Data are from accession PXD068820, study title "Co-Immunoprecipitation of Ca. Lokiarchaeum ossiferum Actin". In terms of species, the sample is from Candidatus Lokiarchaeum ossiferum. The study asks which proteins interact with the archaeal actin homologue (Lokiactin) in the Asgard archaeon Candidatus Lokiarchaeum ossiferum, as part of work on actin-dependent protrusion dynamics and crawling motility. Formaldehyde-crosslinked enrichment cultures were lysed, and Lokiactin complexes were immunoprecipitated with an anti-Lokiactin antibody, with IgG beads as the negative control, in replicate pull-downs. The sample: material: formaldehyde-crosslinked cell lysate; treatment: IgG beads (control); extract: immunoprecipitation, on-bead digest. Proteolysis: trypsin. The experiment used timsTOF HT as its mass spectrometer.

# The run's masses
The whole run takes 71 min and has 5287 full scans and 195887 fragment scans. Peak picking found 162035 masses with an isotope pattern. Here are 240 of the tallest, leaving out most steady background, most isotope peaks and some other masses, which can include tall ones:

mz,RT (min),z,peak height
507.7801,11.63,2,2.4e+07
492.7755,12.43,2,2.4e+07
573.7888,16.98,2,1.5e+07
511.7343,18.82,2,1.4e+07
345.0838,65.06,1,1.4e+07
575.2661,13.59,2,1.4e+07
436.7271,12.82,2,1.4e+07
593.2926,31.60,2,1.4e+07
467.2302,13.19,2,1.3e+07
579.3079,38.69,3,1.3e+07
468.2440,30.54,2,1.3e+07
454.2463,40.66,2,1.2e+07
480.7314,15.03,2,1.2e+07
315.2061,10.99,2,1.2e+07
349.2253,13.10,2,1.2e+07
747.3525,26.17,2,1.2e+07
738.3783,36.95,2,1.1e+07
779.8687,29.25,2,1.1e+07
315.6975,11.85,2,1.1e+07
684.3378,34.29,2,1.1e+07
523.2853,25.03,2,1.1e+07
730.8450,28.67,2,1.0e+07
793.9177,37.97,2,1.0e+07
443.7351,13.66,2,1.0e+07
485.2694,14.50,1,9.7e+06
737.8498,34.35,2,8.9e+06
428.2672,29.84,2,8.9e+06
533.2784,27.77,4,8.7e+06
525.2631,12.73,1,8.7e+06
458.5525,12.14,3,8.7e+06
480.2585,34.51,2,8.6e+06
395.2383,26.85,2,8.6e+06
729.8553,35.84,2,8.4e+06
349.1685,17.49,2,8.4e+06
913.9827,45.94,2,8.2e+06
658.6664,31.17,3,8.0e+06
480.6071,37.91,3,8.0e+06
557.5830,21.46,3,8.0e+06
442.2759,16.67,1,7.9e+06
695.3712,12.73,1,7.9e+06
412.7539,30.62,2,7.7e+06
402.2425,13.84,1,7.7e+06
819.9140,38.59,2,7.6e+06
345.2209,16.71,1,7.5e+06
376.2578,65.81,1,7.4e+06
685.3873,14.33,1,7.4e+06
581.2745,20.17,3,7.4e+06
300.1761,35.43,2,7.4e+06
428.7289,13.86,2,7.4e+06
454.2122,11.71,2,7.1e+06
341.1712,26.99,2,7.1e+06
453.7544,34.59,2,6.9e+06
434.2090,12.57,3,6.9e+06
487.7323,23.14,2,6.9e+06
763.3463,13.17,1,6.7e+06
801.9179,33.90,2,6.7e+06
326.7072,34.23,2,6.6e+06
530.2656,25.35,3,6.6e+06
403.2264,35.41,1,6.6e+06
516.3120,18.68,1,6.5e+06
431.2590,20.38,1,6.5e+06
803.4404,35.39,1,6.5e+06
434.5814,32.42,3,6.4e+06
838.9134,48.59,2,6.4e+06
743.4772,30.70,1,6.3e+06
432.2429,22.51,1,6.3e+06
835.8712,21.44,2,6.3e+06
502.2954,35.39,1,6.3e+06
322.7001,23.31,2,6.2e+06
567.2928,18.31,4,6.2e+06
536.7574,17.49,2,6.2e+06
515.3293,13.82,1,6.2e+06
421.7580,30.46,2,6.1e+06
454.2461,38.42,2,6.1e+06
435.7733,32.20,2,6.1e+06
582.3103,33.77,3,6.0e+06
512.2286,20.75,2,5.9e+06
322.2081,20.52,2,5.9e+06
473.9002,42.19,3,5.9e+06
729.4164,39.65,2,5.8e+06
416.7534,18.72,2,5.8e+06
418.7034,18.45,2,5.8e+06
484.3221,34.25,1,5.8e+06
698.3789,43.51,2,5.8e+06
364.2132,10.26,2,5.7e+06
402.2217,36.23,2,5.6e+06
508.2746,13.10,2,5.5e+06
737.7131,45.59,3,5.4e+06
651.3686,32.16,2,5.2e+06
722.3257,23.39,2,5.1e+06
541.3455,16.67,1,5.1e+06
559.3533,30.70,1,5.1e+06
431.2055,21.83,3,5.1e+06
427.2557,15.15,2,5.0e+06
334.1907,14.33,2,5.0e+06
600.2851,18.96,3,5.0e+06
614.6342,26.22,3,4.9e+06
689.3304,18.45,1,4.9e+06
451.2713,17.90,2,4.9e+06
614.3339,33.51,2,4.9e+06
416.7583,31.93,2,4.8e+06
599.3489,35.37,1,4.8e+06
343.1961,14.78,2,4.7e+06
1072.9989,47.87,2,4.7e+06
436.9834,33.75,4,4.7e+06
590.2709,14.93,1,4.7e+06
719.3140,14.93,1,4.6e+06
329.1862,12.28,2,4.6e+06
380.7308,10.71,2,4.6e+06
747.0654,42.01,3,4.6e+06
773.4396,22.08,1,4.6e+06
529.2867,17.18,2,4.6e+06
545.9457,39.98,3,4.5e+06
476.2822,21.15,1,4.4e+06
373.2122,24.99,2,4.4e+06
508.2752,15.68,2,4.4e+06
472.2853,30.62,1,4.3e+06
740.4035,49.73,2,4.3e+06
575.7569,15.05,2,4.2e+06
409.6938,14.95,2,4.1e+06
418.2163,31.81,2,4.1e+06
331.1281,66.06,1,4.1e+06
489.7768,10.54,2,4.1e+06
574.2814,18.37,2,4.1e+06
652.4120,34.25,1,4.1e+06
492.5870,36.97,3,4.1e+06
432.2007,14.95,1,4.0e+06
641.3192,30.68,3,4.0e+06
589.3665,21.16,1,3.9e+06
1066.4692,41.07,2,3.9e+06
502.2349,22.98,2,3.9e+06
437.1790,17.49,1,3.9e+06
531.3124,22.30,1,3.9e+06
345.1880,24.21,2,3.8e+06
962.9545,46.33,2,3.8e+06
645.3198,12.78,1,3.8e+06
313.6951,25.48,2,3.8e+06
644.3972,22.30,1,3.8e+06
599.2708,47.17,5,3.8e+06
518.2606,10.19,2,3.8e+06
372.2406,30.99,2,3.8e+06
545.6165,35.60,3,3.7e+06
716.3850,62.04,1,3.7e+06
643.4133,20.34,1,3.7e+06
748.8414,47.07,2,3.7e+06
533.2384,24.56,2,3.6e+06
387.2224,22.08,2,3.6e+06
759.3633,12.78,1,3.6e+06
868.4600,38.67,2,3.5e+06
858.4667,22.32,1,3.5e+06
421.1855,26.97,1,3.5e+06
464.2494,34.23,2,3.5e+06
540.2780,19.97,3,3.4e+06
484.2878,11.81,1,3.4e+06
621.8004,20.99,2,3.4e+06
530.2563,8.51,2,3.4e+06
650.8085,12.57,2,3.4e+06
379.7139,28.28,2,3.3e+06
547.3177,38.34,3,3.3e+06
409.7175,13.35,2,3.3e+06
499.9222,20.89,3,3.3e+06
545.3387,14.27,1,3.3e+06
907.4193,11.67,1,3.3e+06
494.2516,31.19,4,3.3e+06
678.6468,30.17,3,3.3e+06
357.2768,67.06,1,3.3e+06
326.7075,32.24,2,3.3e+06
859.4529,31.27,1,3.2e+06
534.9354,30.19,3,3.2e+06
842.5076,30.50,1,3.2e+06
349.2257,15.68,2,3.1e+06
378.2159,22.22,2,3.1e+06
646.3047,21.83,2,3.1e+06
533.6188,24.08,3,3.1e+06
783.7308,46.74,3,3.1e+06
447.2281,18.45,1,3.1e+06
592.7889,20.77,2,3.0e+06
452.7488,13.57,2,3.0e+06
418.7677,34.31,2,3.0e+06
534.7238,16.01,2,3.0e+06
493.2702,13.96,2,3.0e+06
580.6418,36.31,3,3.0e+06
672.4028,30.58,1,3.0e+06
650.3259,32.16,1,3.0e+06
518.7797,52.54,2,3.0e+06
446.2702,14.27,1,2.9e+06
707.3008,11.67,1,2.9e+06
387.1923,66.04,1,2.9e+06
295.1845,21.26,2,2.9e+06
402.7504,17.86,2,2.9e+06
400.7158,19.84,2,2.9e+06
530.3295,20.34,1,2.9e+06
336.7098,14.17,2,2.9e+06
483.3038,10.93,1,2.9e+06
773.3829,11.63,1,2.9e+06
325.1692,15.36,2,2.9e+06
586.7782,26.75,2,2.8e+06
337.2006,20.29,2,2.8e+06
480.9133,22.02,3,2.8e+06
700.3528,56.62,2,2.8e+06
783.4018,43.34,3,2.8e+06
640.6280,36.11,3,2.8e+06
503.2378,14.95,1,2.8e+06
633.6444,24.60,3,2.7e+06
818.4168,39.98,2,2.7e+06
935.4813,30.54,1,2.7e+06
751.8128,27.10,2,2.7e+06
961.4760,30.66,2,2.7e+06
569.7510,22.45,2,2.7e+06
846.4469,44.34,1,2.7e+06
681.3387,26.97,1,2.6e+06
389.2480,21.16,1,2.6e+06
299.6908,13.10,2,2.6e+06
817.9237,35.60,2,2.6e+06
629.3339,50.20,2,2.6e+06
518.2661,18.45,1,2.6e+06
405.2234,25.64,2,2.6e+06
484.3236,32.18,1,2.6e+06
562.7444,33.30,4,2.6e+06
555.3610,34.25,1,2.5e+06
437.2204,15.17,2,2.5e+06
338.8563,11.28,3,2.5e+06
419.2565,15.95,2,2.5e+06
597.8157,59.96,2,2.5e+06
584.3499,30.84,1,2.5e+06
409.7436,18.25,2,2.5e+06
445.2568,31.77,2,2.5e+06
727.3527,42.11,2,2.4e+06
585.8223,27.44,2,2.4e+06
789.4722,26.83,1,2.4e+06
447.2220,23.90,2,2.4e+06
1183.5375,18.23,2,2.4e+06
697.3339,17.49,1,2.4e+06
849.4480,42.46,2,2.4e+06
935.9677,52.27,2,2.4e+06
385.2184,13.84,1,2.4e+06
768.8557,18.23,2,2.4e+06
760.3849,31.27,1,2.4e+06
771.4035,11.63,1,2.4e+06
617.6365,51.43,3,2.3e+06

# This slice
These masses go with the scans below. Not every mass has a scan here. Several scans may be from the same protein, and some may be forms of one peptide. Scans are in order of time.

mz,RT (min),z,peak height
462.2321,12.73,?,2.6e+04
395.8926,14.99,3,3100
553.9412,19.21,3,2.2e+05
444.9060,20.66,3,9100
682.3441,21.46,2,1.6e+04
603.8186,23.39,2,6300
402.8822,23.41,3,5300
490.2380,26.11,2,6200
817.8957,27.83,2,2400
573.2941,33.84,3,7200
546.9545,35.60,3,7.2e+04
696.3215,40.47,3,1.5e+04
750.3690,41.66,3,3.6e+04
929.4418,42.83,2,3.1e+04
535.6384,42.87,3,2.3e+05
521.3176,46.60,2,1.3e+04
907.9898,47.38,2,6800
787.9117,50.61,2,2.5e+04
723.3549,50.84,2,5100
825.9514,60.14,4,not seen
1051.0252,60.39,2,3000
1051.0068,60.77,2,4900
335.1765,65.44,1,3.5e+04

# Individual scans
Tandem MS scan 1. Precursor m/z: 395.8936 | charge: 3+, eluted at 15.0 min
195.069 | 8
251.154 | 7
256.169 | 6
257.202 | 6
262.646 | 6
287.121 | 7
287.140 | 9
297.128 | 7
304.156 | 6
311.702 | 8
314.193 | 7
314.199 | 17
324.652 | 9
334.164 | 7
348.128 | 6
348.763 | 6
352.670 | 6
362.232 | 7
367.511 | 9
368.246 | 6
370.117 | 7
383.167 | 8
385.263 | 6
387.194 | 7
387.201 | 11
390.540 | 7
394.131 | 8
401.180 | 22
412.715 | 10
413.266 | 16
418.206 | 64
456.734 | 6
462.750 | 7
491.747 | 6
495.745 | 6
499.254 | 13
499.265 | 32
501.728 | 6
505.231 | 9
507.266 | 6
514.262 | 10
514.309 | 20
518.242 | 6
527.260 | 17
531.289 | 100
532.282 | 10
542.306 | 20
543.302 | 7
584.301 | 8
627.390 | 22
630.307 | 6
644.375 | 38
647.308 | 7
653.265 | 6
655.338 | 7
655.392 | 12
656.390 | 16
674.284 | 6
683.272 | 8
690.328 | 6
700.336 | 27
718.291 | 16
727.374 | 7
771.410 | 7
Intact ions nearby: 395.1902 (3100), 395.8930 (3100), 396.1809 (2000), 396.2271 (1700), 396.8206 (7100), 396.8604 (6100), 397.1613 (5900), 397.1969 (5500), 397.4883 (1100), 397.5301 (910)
Peak annotations:
401.180  y3-NH3
413.266  b3
418.206  y3
514.262  y4-NH3
514.309  a4
531.289  y4
542.306  b4
644.375  y5
655.392  b5
Suggested sequence: RKQELINER
Estimated confidence: secure, 99%
From: RNA polymerase-associated protein RapA (NEF87_000478, A0ABY6HLL0)

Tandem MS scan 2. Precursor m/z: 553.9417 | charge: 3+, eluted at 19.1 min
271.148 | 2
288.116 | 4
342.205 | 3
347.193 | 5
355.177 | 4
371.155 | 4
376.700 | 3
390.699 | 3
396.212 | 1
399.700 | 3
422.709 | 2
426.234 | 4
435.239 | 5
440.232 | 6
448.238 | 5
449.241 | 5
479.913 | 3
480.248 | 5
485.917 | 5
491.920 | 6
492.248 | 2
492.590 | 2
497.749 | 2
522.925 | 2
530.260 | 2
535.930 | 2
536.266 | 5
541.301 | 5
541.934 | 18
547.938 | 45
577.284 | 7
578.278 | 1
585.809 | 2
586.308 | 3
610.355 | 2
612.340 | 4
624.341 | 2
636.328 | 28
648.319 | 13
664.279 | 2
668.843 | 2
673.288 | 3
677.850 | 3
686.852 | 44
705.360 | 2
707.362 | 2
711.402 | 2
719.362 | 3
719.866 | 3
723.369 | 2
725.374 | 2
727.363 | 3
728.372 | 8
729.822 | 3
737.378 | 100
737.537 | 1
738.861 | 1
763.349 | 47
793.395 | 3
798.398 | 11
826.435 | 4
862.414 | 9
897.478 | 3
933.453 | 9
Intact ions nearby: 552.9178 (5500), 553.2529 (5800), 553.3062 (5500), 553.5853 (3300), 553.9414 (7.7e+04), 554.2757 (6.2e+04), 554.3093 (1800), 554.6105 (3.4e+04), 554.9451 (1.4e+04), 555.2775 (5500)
Peak annotations: nothing assigned
Suggested sequence: no confident match

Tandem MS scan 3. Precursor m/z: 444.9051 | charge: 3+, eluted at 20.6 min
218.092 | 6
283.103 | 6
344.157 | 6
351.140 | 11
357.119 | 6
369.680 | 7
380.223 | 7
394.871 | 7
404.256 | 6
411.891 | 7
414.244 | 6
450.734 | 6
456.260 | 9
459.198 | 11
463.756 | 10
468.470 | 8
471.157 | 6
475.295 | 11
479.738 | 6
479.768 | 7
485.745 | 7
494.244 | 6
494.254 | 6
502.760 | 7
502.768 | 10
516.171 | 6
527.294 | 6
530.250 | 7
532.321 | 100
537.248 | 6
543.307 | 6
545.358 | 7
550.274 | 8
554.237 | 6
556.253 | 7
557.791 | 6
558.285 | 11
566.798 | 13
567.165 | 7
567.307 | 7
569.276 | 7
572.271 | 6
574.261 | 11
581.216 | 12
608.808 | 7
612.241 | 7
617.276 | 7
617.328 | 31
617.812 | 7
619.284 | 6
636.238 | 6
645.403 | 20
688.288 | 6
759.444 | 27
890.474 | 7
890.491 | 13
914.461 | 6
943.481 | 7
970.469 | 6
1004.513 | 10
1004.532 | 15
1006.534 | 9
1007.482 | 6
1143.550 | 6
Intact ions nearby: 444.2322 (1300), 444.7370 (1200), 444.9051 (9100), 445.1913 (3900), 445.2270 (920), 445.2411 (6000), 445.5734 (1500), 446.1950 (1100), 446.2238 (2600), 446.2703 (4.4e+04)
Peak annotations:
344.157  TQN internal
380.223  y7 2+
404.256  y3
475.295  y4
494.254  y9-NH3 2+
502.768  y9 2+
532.321  y5
556.253  b5-H2O
557.791  y10-H2O 2+
558.285  y10-NH3 2+
566.798  y10 2+
574.261  b5
608.808  y11-NH3 2+
617.328  y11 2+
645.403  y6
759.444  y7
890.491  y8
1004.532  y9
Suggested sequence: VTQNMNLGATRK
Estimated confidence: secure, 99%
From: RNA polymerase-associated protein RapA (NEF87_000478, A0ABY6HLL0)

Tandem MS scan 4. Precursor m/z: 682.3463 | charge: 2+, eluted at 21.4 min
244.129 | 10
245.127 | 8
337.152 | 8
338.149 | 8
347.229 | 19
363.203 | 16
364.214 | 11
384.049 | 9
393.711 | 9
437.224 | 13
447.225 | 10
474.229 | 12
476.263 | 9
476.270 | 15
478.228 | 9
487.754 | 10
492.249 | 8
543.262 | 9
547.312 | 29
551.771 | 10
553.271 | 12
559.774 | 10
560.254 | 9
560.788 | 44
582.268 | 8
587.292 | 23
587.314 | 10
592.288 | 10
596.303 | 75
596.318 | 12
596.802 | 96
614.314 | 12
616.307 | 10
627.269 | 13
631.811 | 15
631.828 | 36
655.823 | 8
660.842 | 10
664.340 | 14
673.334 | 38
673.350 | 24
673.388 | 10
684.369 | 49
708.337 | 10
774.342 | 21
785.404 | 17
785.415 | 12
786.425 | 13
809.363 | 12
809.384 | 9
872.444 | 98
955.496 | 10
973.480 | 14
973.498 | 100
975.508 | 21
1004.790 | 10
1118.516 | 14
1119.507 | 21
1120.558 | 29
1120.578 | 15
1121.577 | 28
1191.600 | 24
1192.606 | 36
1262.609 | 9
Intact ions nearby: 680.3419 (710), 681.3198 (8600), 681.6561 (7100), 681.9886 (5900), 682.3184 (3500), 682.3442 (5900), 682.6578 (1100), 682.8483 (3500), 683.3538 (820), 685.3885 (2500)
Peak annotations:
244.129  b3
347.229  y3
474.229  b5-H2O
476.270  y4
492.249  b5
547.312  y5
551.771  y10-H2O 2+
560.788  y10 2+
587.292  y11-H2O 2+
596.303  y11 2+
596.802  y11 2+ M+1
631.828  y12 2+
673.334  parent-H2O 2+
684.369  y6
785.415  y7
872.444  y8
955.496  y9-H2O
973.498  y9
1118.516  b11
1120.558  y10
1191.600  y11
Suggested sequence: TAAFTSTHAETVK
Estimated confidence: secure, 99%
From: RNA polymerase-associated protein RapA (NEF87_000478, A0ABY6HLL0)

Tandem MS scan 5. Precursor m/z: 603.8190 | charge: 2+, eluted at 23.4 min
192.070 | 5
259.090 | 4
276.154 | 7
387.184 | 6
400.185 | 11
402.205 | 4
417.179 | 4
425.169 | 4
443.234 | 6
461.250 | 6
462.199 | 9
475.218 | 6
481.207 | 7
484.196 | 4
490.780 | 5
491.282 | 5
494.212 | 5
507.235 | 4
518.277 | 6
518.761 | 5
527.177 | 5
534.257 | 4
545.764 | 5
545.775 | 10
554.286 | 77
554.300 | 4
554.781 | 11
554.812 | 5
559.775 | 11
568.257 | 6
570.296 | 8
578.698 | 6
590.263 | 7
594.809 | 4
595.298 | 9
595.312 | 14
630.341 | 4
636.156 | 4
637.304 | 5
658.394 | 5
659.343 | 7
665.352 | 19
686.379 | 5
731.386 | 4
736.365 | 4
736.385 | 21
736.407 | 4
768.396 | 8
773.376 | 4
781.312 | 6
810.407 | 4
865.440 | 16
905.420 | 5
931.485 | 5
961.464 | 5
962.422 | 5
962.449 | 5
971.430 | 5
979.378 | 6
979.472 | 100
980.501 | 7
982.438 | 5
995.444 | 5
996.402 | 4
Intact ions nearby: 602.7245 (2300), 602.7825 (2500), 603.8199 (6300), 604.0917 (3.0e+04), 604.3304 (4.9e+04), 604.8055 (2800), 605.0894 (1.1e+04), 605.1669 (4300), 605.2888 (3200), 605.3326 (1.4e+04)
Peak annotations:
259.090  EE internal
276.154  y2
387.184  y3-H2O
462.199  NEAF internal
518.277  y4
545.775  y9-NH3 2+
554.286  y9 2+
594.809  parent-H2O 2+
595.312  parent-NH3 2+
665.352  y5
736.385  y6
865.440  y7
931.485  b8
961.464  y8-H2O
962.449  y8-NH3
979.472  y8
Suggested sequence: VKNEAFIEEK
Estimated confidence: secure, 99%
From: RNA polymerase-associated protein RapA (NEF87_000478, A0ABY6HLL0)

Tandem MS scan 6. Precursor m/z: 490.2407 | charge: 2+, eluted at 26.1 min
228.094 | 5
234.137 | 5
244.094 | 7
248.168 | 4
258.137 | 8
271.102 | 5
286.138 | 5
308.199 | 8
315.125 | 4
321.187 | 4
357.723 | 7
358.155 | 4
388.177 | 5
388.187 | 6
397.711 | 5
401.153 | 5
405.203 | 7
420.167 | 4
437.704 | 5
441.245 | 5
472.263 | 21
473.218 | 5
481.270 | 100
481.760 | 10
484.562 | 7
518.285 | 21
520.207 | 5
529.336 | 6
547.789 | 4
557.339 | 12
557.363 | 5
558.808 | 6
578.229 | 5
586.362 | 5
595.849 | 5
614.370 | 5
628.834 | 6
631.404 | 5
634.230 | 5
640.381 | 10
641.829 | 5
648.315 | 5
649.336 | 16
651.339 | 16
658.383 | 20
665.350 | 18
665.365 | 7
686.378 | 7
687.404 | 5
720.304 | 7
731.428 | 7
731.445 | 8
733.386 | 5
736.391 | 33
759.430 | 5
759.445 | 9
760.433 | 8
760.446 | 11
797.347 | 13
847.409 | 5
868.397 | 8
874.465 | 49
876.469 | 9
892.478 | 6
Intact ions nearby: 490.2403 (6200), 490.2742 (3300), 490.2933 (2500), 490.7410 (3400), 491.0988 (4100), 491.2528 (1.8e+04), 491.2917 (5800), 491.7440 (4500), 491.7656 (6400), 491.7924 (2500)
Compared with scan 5, the neutral mass is about 227.16 Da lighter. Recurring here: scan 5's y4, y5 and y6.
Peak annotations:
244.094  b2
315.125  b3
388.177  y3-NH3
405.203  y3
518.285  y4
648.315  y5-NH3
665.350  y5
736.391  y6
847.409  y7-H2O
Suggested sequence: NEAFIEEK
Estimated confidence: probable, 95%
From: RNA polymerase-associated protein RapA (NEF87_000478, A0ABY6HLL0)

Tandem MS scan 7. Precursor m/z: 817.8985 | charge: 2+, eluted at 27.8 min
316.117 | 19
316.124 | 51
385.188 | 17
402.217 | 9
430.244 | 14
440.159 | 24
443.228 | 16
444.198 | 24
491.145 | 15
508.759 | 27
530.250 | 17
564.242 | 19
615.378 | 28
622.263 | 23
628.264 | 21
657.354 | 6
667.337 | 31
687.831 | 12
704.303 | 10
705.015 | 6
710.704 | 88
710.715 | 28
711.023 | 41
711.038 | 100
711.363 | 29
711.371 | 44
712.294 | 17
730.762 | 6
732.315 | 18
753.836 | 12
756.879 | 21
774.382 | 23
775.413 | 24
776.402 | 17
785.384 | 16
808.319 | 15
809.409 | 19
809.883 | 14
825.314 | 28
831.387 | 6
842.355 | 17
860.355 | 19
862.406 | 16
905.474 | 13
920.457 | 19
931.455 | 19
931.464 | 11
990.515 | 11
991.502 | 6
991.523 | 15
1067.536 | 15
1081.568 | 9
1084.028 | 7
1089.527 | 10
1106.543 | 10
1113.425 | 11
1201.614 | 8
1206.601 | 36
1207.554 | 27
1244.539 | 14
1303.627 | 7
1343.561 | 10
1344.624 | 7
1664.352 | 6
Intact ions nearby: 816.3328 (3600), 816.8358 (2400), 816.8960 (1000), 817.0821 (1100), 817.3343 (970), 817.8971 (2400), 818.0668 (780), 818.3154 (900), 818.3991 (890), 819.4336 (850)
Peak annotations:
316.124  b3
443.228  NNLT internal
530.250  b5
615.378  y5
628.264  b6-NH3
732.315  b7
774.382  y13 2+
775.413  y6
842.355  b8-H2O
990.515  y8
1206.601  y10
1244.539  b11-NH3
Suggested sequence: SNNLTDSQC(+57.02)QLVQK
Estimated confidence: secure, 98%
From: Uncharacterized protein (NEF87_002034, A0ABY6HTH4)

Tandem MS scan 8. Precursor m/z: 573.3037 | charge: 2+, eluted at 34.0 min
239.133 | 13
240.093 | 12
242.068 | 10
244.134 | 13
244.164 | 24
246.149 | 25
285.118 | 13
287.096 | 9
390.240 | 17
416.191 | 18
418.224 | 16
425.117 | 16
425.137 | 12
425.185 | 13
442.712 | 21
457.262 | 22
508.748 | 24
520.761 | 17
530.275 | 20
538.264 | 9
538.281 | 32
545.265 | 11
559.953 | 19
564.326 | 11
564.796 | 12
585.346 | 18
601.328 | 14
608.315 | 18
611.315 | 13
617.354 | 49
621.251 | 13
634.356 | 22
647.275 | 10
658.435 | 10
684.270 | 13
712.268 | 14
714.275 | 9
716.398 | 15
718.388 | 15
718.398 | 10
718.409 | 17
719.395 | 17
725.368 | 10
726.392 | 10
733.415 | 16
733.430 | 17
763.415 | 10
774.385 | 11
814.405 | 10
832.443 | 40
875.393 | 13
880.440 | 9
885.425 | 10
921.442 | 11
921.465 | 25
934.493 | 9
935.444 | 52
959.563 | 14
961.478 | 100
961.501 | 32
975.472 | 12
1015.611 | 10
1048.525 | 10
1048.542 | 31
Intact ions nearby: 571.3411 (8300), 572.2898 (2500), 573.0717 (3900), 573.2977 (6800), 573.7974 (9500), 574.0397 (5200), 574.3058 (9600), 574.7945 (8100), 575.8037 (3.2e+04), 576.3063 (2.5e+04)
Peak annotations:
564.796  parent-NH3 2+
617.354  y5
718.398  y6
832.443  y7
961.478  y8
Suggested sequence: ALENTDLEIK
Estimated confidence: favoured, 80%
From: RNA polymerase-associated protein RapA (NEF87_000478, A0ABY6HLL0), if the peptide is right

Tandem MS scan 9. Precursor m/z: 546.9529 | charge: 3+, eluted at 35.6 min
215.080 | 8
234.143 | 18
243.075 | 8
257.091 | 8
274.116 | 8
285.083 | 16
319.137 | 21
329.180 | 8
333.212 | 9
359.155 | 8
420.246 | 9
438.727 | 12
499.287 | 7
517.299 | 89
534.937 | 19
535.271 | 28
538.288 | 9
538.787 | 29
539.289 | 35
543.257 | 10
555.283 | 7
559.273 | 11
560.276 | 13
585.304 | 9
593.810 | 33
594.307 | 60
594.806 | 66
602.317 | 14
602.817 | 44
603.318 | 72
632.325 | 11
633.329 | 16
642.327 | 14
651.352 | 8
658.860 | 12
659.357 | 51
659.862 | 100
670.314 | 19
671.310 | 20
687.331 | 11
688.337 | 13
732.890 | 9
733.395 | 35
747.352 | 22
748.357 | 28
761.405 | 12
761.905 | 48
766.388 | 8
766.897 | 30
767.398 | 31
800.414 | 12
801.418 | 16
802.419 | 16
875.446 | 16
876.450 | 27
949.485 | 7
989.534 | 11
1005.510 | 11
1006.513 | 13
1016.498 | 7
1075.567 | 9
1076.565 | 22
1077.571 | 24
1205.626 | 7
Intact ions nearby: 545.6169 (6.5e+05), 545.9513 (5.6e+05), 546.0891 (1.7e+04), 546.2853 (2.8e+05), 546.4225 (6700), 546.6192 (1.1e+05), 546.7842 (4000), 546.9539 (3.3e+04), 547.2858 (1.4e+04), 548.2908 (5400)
Peak annotations: nothing assigned
Suggested sequence: none found
Part of the spectrum fits: NGFIQSLKDDPSVSK, 3+, precursor 545.62. Ions: y2 234.143, b3 319.137, y3 333.212, y4 420.246, y5 517.299, y6 632.325, y7 747.352, y8 875.446, y10 1075.567

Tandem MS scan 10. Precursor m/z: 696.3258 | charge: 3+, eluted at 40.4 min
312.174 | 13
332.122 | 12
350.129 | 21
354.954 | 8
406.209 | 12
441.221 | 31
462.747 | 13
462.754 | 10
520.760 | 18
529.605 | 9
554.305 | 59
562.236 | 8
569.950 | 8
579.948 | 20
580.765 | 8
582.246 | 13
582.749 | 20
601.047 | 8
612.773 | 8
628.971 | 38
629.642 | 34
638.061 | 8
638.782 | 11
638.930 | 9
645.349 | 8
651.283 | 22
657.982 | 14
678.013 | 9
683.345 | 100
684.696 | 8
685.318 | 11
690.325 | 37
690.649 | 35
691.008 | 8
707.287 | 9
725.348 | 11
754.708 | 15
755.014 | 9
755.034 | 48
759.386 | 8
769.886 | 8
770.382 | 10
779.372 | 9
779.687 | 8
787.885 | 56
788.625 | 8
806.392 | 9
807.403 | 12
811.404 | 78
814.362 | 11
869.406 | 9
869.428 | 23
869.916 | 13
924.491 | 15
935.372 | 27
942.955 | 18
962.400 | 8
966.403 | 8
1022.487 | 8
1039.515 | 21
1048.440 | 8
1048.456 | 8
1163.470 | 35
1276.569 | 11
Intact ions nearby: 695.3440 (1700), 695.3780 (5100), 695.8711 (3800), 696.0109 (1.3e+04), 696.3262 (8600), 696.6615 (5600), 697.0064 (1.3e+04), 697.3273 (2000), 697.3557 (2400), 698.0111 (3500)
Peak annotations:
312.174  y2
332.122  b3-H2O
350.129  b3
406.209  y6 2+
441.221  y3
462.747  y7 2+
554.305  y4
579.948  y14 3+
582.246  b10 2+
628.971  y15 3+
638.782  b11 2+
657.982  y16 3+
683.345  y5
690.325  parent-H2O 3+
690.649  parent-NH3 3+
707.287  b6
759.386  y12 2+
779.372  y13-NH3 2+
787.885  y13 2+
811.404  y6
869.428  y14 2+
924.491  y7
935.372  b8
942.955  y15 2+
1022.487  y8-NH3
1039.515  y8
1048.456  b9
1163.470  b10
1276.569  b11
Suggested sequence: DSFYGHNNIDLQEIEHR
Estimated confidence: secure, 99%
From: RNA polymerase-associated protein RapA (NEF87_000478, A0ABY6HLL0)

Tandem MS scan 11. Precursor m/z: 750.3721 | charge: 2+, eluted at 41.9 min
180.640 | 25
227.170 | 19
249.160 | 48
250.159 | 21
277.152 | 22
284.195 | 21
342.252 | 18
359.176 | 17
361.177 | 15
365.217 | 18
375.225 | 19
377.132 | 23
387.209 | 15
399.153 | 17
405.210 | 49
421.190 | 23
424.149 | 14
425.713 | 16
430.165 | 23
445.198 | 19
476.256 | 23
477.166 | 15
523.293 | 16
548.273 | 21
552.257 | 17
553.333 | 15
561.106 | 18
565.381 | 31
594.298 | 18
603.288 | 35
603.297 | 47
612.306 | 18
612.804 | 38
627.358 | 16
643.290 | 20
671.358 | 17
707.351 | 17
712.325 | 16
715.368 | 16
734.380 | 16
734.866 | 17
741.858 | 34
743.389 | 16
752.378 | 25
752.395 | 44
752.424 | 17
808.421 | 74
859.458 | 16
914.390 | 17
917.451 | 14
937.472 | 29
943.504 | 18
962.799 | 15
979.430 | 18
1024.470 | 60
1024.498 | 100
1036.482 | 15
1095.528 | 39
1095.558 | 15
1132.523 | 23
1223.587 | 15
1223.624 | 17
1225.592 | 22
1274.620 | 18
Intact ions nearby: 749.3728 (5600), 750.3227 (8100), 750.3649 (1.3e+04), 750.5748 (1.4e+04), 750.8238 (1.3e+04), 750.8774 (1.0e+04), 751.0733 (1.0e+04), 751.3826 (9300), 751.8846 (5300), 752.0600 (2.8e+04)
Peak annotations:
249.160  a2
277.152  b2
365.217  y3
387.209  b3-H2O
405.210  b3
476.256  b4
548.273  y10 2+
594.298  y5
603.297  y11-H2O 2+
612.306  y11 2+
741.858  parent-NH3 2+
808.421  y7
937.472  y8
1024.498  y9
1095.528  y10
1223.587  y11
Suggested sequence: YLQASETLNDFAK
Estimated confidence: secure, 99%
From: Cell division protein C (NEF87_001466, A0ABY6HRJ4)

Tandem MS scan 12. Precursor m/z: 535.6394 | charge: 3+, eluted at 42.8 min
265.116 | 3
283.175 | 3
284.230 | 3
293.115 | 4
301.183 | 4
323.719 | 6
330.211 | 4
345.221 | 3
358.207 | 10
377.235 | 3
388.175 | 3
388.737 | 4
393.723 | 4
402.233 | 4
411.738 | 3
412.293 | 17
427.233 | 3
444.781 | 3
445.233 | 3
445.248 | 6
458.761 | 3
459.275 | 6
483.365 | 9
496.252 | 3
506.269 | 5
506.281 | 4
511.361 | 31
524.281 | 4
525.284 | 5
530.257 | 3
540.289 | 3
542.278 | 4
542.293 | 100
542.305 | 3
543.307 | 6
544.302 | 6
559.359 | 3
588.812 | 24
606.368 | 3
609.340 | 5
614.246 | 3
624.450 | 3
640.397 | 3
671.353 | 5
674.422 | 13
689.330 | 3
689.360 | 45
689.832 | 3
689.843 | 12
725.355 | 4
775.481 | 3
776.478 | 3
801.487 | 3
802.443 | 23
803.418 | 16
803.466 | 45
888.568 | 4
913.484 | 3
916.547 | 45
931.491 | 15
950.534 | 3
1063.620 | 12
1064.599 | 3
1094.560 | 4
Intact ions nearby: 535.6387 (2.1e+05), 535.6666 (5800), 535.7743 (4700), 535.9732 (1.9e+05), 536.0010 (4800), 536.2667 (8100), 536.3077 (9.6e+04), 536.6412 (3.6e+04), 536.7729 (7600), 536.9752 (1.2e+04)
Peak annotations: nothing assigned
Suggested sequence: no reliable match

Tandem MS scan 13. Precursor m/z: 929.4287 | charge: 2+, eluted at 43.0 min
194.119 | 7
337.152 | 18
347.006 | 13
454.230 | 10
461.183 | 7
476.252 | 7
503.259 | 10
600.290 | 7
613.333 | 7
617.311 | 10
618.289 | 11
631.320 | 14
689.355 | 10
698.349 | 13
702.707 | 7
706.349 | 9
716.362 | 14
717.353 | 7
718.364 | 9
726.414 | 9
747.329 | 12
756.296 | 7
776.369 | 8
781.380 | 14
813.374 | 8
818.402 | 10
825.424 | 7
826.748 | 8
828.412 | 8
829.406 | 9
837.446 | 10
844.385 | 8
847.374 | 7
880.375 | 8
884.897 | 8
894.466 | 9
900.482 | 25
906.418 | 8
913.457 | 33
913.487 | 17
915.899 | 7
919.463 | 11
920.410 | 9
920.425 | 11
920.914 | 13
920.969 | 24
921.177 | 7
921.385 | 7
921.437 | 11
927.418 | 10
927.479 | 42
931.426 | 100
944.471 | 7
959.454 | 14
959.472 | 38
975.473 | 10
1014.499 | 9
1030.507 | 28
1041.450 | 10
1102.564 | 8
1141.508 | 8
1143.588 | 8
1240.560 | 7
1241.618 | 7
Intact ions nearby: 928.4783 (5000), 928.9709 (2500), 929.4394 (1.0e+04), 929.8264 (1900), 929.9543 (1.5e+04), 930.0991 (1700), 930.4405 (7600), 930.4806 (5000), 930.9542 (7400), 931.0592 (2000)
Peak annotations:
503.259  b5
618.289  b6
689.355  a7
717.353  b7
756.296  y6
818.402  b8
844.385  y15 2+
884.897  y16-H2O 2+
920.425  parent-H2O 2+
920.914  parent-NH3 2+
1014.499  b10-NH3
1102.564  b11
1141.508  y10
1240.560  y11
Suggested sequence: AVGQFDVTNVASYEDDK
Estimated confidence: probable, 90%
From: PCI domain-containing protein (NEF87_003698, A0ABY6HV68)

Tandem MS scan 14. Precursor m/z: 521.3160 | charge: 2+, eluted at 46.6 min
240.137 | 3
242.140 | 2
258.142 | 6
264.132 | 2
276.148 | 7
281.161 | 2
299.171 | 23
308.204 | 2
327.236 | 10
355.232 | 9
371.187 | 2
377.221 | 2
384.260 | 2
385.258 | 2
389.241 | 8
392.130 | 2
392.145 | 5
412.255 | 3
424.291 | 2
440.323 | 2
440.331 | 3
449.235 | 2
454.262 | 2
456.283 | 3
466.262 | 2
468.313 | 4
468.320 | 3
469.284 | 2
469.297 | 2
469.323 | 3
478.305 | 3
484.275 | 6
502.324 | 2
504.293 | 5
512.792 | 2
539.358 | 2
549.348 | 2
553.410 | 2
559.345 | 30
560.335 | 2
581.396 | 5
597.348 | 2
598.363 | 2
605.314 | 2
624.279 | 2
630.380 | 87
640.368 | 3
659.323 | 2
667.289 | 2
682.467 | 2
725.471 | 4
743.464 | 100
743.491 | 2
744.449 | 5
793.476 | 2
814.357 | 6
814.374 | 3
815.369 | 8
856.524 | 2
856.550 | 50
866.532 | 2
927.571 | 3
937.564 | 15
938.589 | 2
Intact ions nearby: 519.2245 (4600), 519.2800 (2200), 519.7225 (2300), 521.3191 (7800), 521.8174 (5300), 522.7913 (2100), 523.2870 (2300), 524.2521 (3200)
Peak annotations:
258.142  y2-H2O
281.161  b3-H2O
299.171  b3
355.232  LIAG internal
384.260  a4
389.241  y3
412.255  b4
466.262  b5-NH3
502.324  y4
559.345  y5
630.380  y6
743.464  y7
856.550  y8
Suggested sequence: NALIAGLIEK
Estimated confidence: secure, 99%
From: RNA polymerase-associated protein RapA (NEF87_000478, A0ABY6HLL0)

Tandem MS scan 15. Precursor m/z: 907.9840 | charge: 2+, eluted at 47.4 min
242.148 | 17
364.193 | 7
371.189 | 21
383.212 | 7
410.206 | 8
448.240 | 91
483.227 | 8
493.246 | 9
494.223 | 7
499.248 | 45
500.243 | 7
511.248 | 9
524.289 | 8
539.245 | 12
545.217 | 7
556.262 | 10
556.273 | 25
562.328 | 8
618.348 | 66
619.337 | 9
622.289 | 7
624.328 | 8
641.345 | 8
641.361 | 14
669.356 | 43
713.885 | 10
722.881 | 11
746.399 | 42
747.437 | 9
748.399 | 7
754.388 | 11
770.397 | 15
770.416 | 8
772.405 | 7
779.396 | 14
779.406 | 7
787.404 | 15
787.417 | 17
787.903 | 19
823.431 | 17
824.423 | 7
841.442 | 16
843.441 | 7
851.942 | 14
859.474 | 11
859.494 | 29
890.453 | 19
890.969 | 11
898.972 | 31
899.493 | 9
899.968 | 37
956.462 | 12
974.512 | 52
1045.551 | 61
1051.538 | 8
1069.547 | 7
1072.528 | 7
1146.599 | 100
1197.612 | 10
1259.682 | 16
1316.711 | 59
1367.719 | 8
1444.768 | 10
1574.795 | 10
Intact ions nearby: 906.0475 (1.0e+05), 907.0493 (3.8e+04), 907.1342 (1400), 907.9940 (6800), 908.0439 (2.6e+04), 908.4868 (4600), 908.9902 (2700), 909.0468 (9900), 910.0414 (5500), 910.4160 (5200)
Peak annotations:
242.148  b2
371.189  b3
448.240  y4
499.248  b4
539.245  b5-NH3
556.273  b5
618.348  y6
641.361  a6
669.356  b6
713.885  y14-H2O 2+
722.881  y14 2+
746.399  y7
770.397  b7
787.404  y15 2+
787.903  y15 2+ M+1
823.431  b8-H2O
824.423  b8-NH3
841.442  b8
859.494  y8
898.972  parent-H2O 2+
956.462  b9
974.512  y9
1045.551  y10
1051.538  b10-H2O
1069.547  b10
1146.599  y11
1197.612  b11
1259.682  y12
1316.711  y13
1367.719  b13
1444.768  y14
Suggested sequence: LQEQGLTADLQGISDVK
Estimated confidence: secure, 99%
From: RNA polymerase-associated protein RapA (NEF87_000478, A0ABY6HLL0)

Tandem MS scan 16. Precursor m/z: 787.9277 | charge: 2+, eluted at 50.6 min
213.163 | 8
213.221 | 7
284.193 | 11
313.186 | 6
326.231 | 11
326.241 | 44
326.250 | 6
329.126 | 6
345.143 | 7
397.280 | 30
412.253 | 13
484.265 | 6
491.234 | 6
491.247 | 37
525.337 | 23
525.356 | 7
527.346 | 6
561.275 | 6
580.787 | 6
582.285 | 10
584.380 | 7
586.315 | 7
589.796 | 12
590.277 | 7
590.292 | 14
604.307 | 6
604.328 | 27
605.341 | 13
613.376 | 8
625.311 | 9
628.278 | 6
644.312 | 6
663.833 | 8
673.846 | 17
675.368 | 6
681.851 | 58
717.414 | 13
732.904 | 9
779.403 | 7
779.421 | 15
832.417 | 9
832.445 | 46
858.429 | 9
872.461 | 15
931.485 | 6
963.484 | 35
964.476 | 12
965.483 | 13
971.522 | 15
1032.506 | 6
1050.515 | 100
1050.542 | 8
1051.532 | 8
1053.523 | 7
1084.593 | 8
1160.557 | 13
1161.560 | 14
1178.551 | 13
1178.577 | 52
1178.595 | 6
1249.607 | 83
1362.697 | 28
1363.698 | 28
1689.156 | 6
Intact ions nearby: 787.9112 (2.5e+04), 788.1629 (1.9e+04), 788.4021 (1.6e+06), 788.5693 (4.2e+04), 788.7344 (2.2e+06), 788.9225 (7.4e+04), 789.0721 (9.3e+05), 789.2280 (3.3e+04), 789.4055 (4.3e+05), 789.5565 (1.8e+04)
Peak annotations:
213.163  b2
313.186  LAQ internal
326.241  b3
345.143  SQE internal
397.280  b4
412.253  VLAQ internal
491.247  y4
525.337  b5
580.787  y10-H2O 2+
586.315  y5-H2O
589.796  y10 2+
604.328  y5
625.311  y11 2+
681.851  y12 2+
717.414  y6
779.421  parent-NH3 2+
832.445  y7
858.429  b8
963.484  y8
971.522  b9
1032.506  y9-H2O
1050.515  y9
1084.593  b10
1160.557  y10-H2O
1161.560  y10-NH3
1178.577  y10
1249.607  y11
1362.697  y12
1363.698  y12 M+1
Suggested sequence: IVLAQSMDLLSQEK
Estimated confidence: secure, 99%
From: RNA polymerase-associated protein RapA (NEF87_000478, A0ABY6HLL0)

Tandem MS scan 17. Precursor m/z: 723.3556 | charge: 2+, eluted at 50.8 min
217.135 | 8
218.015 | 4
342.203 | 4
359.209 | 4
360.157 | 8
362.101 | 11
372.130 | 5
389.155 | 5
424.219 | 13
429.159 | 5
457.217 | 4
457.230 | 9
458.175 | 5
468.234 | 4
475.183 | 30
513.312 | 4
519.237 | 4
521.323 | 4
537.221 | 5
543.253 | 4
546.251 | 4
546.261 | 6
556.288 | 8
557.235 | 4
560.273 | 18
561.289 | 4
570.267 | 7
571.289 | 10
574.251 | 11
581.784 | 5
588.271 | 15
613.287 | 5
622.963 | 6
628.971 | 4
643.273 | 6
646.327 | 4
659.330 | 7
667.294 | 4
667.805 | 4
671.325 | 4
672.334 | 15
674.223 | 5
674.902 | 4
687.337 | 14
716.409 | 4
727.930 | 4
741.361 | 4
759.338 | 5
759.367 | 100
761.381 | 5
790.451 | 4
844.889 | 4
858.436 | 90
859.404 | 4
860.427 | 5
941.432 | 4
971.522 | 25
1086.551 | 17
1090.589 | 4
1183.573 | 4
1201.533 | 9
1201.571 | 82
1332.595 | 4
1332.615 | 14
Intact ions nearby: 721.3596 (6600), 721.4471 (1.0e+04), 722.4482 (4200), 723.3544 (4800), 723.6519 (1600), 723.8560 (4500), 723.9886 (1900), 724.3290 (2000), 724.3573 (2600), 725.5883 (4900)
Peak annotations:
217.135  a2
360.157  b3
362.101  MDD internal
424.219  y3
475.183  b4
560.273  a5
570.267  b5-H2O
571.289  y4
588.271  b5
672.334  y5
687.337  b6
741.361  y6-H2O
759.367  y6
858.436  y7
971.522  y8
1086.551  y9
1183.573  y10-H2O
1201.571  y10
1332.615  y11
Suggested sequence: IMDDLVSTFYNK
Estimated confidence: secure, 99%
From: RNA polymerase-associated protein RapA (NEF87_000478, A0ABY6HLL0)

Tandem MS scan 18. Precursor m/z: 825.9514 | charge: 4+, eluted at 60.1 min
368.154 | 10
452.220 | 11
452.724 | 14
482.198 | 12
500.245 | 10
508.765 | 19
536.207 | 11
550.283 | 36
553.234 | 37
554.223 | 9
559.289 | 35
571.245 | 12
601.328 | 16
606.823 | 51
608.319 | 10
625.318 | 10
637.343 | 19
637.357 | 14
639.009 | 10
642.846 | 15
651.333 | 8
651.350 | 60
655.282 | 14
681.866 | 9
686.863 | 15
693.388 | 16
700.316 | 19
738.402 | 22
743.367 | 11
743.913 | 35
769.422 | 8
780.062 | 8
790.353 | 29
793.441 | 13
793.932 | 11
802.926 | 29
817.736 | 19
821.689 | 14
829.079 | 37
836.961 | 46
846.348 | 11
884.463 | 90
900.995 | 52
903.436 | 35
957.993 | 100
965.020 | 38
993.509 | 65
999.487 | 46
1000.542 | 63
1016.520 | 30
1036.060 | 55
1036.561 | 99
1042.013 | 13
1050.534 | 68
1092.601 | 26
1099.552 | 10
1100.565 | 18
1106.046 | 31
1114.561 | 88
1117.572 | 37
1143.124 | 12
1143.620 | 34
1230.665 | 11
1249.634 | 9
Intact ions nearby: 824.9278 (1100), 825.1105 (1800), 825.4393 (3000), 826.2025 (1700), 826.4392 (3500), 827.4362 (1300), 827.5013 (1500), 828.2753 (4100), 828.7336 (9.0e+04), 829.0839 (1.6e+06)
Peak annotations: nothing assigned
Suggested sequence: not identified

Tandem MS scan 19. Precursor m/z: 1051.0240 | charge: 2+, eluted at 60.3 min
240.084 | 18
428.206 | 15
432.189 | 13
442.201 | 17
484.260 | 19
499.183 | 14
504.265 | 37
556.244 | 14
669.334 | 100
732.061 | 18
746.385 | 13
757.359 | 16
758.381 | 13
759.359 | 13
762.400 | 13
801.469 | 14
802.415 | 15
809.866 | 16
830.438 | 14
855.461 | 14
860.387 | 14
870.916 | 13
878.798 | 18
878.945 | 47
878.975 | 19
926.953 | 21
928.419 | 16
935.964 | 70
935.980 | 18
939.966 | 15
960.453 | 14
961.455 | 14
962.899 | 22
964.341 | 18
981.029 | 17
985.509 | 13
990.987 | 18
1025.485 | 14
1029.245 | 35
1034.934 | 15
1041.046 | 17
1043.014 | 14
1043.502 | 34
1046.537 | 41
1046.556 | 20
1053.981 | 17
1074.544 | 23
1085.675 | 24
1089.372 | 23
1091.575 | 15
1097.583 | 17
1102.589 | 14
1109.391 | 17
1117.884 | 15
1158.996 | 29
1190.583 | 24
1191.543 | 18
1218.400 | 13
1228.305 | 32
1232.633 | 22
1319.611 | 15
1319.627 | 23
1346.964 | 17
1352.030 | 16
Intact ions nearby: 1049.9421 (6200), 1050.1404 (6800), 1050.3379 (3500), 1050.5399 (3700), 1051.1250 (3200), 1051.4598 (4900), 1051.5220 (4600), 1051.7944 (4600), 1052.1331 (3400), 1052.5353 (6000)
Peak annotations:
504.265  y4
556.244  b5
669.334  b6
746.385  y6
878.945  y15 2+
926.953  y16-H2O 2+
935.964  y16 2+
985.509  y17 2+
1190.583  y10
1319.627  y11
Suggested sequence: MVNPNIIEEVDTEIEIDK
Estimated confidence: secure, 99%
From: RNA polymerase-associated protein RapA (NEF87_000478, A0ABY6HLL0)

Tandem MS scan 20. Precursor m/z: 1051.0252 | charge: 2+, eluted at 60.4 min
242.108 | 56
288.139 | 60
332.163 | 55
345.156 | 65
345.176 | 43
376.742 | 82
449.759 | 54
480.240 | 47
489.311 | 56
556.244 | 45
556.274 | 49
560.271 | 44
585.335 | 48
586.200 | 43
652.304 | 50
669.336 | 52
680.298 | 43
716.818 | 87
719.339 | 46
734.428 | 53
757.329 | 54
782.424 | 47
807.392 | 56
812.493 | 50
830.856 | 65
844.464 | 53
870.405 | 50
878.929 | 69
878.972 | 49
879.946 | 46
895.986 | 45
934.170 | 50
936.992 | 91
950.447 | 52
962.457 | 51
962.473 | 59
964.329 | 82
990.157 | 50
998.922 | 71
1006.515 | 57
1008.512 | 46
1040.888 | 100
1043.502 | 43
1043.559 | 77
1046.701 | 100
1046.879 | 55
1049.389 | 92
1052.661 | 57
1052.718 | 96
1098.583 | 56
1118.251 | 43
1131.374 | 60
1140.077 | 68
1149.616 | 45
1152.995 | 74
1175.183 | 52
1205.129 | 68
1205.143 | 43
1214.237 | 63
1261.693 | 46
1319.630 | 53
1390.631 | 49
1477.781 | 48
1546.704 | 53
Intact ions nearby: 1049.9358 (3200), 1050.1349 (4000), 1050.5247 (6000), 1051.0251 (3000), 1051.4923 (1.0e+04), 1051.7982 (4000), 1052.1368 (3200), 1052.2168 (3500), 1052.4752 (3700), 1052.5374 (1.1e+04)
The same precursor as scan 19 and at about the same time. Shared peaks include scan 19's b5, b6, y11 and y15 2+.
Peak annotations:
345.156  b3
556.244  b5
652.304  b6-NH3
669.336  b6
782.424  b7
878.929  y15 2+
962.473  y8
1319.630  y11
Suggested sequence: MVNPNIIEEVDTEIEIDK
Estimated confidence: probable, 90%
From: RNA polymerase-associated protein RapA (NEF87_000478, A0ABY6HLL0)

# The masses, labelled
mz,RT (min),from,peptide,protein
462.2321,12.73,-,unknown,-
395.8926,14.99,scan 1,RKQELINER,RNA polymerase-associated protein RapA (A0ABY6HLL0)
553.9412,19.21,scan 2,unknown,-
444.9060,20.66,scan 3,VTQNMNLGATRK,RNA polymerase-associated protein RapA (A0ABY6HLL0)
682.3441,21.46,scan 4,TAAFTSTHAETVK,RNA polymerase-associated protein RapA (A0ABY6HLL0)
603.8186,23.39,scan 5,VKNEAFIEEK,RNA polymerase-associated protein RapA (A0ABY6HLL0)
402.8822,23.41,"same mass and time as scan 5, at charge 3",VKNEAFIEEK,RNA polymerase-associated protein RapA (A0ABY6HLL0)
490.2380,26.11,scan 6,NEAFIEEK,RNA polymerase-associated protein RapA (A0ABY6HLL0)
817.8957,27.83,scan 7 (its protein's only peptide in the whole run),SNNLTDSQC(+57.02)QLVQK,Uncharacterized protein (A0ABY6HTH4) (rests on one peptide)
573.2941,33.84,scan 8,ALENTDLEIK (uncertain),"RNA polymerase-associated protein RapA (A0ABY6HLL0), if the peptide is right"
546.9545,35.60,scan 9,unknown,-
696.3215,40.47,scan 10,DSFYGHNNIDLQEIEHR,RNA polymerase-associated protein RapA (A0ABY6HLL0)
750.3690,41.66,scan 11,YLQASETLNDFAK,Cell division protein C (A0ABY6HRJ4)
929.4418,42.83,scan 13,AVGQFDVTNVASYEDDK,PCI domain-containing protein (A0ABY6HV68)
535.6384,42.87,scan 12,unknown,-
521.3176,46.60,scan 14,NALIAGLIEK,RNA polymerase-associated protein RapA (A0ABY6HLL0)
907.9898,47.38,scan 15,LQEQGLTADLQGISDVK,RNA polymerase-associated protein RapA (A0ABY6HLL0)
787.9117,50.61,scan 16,IVLAQSMDLLSQEK,RNA polymerase-associated protein RapA (A0ABY6HLL0)
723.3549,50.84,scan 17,IMDDLVSTFYNK,RNA polymerase-associated protein RapA (A0ABY6HLL0)
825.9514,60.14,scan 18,unknown,-
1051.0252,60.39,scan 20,MVNPNIIEEVDTEIEIDK,RNA polymerase-associated protein RapA (A0ABY6HLL0)
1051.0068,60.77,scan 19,MVNPNIIEEVDTEIEIDK,RNA polymerase-associated protein RapA (A0ABY6HLL0)
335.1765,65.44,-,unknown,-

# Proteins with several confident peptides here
- Scans 1, 3, 4, 5, 6, 10, 14, 15, 16, 17, 19 and 20: 11 peptides of RNA polymerase-associated protein RapA (NEF87_000478, A0ABY6HLL0). These scans cover residues 278-295, 445-458, 675-686, 695-711, 772-783, 792-811, 817-829, 911-919 and 926-942 of its 959 residues. Scan 8 may belong here too.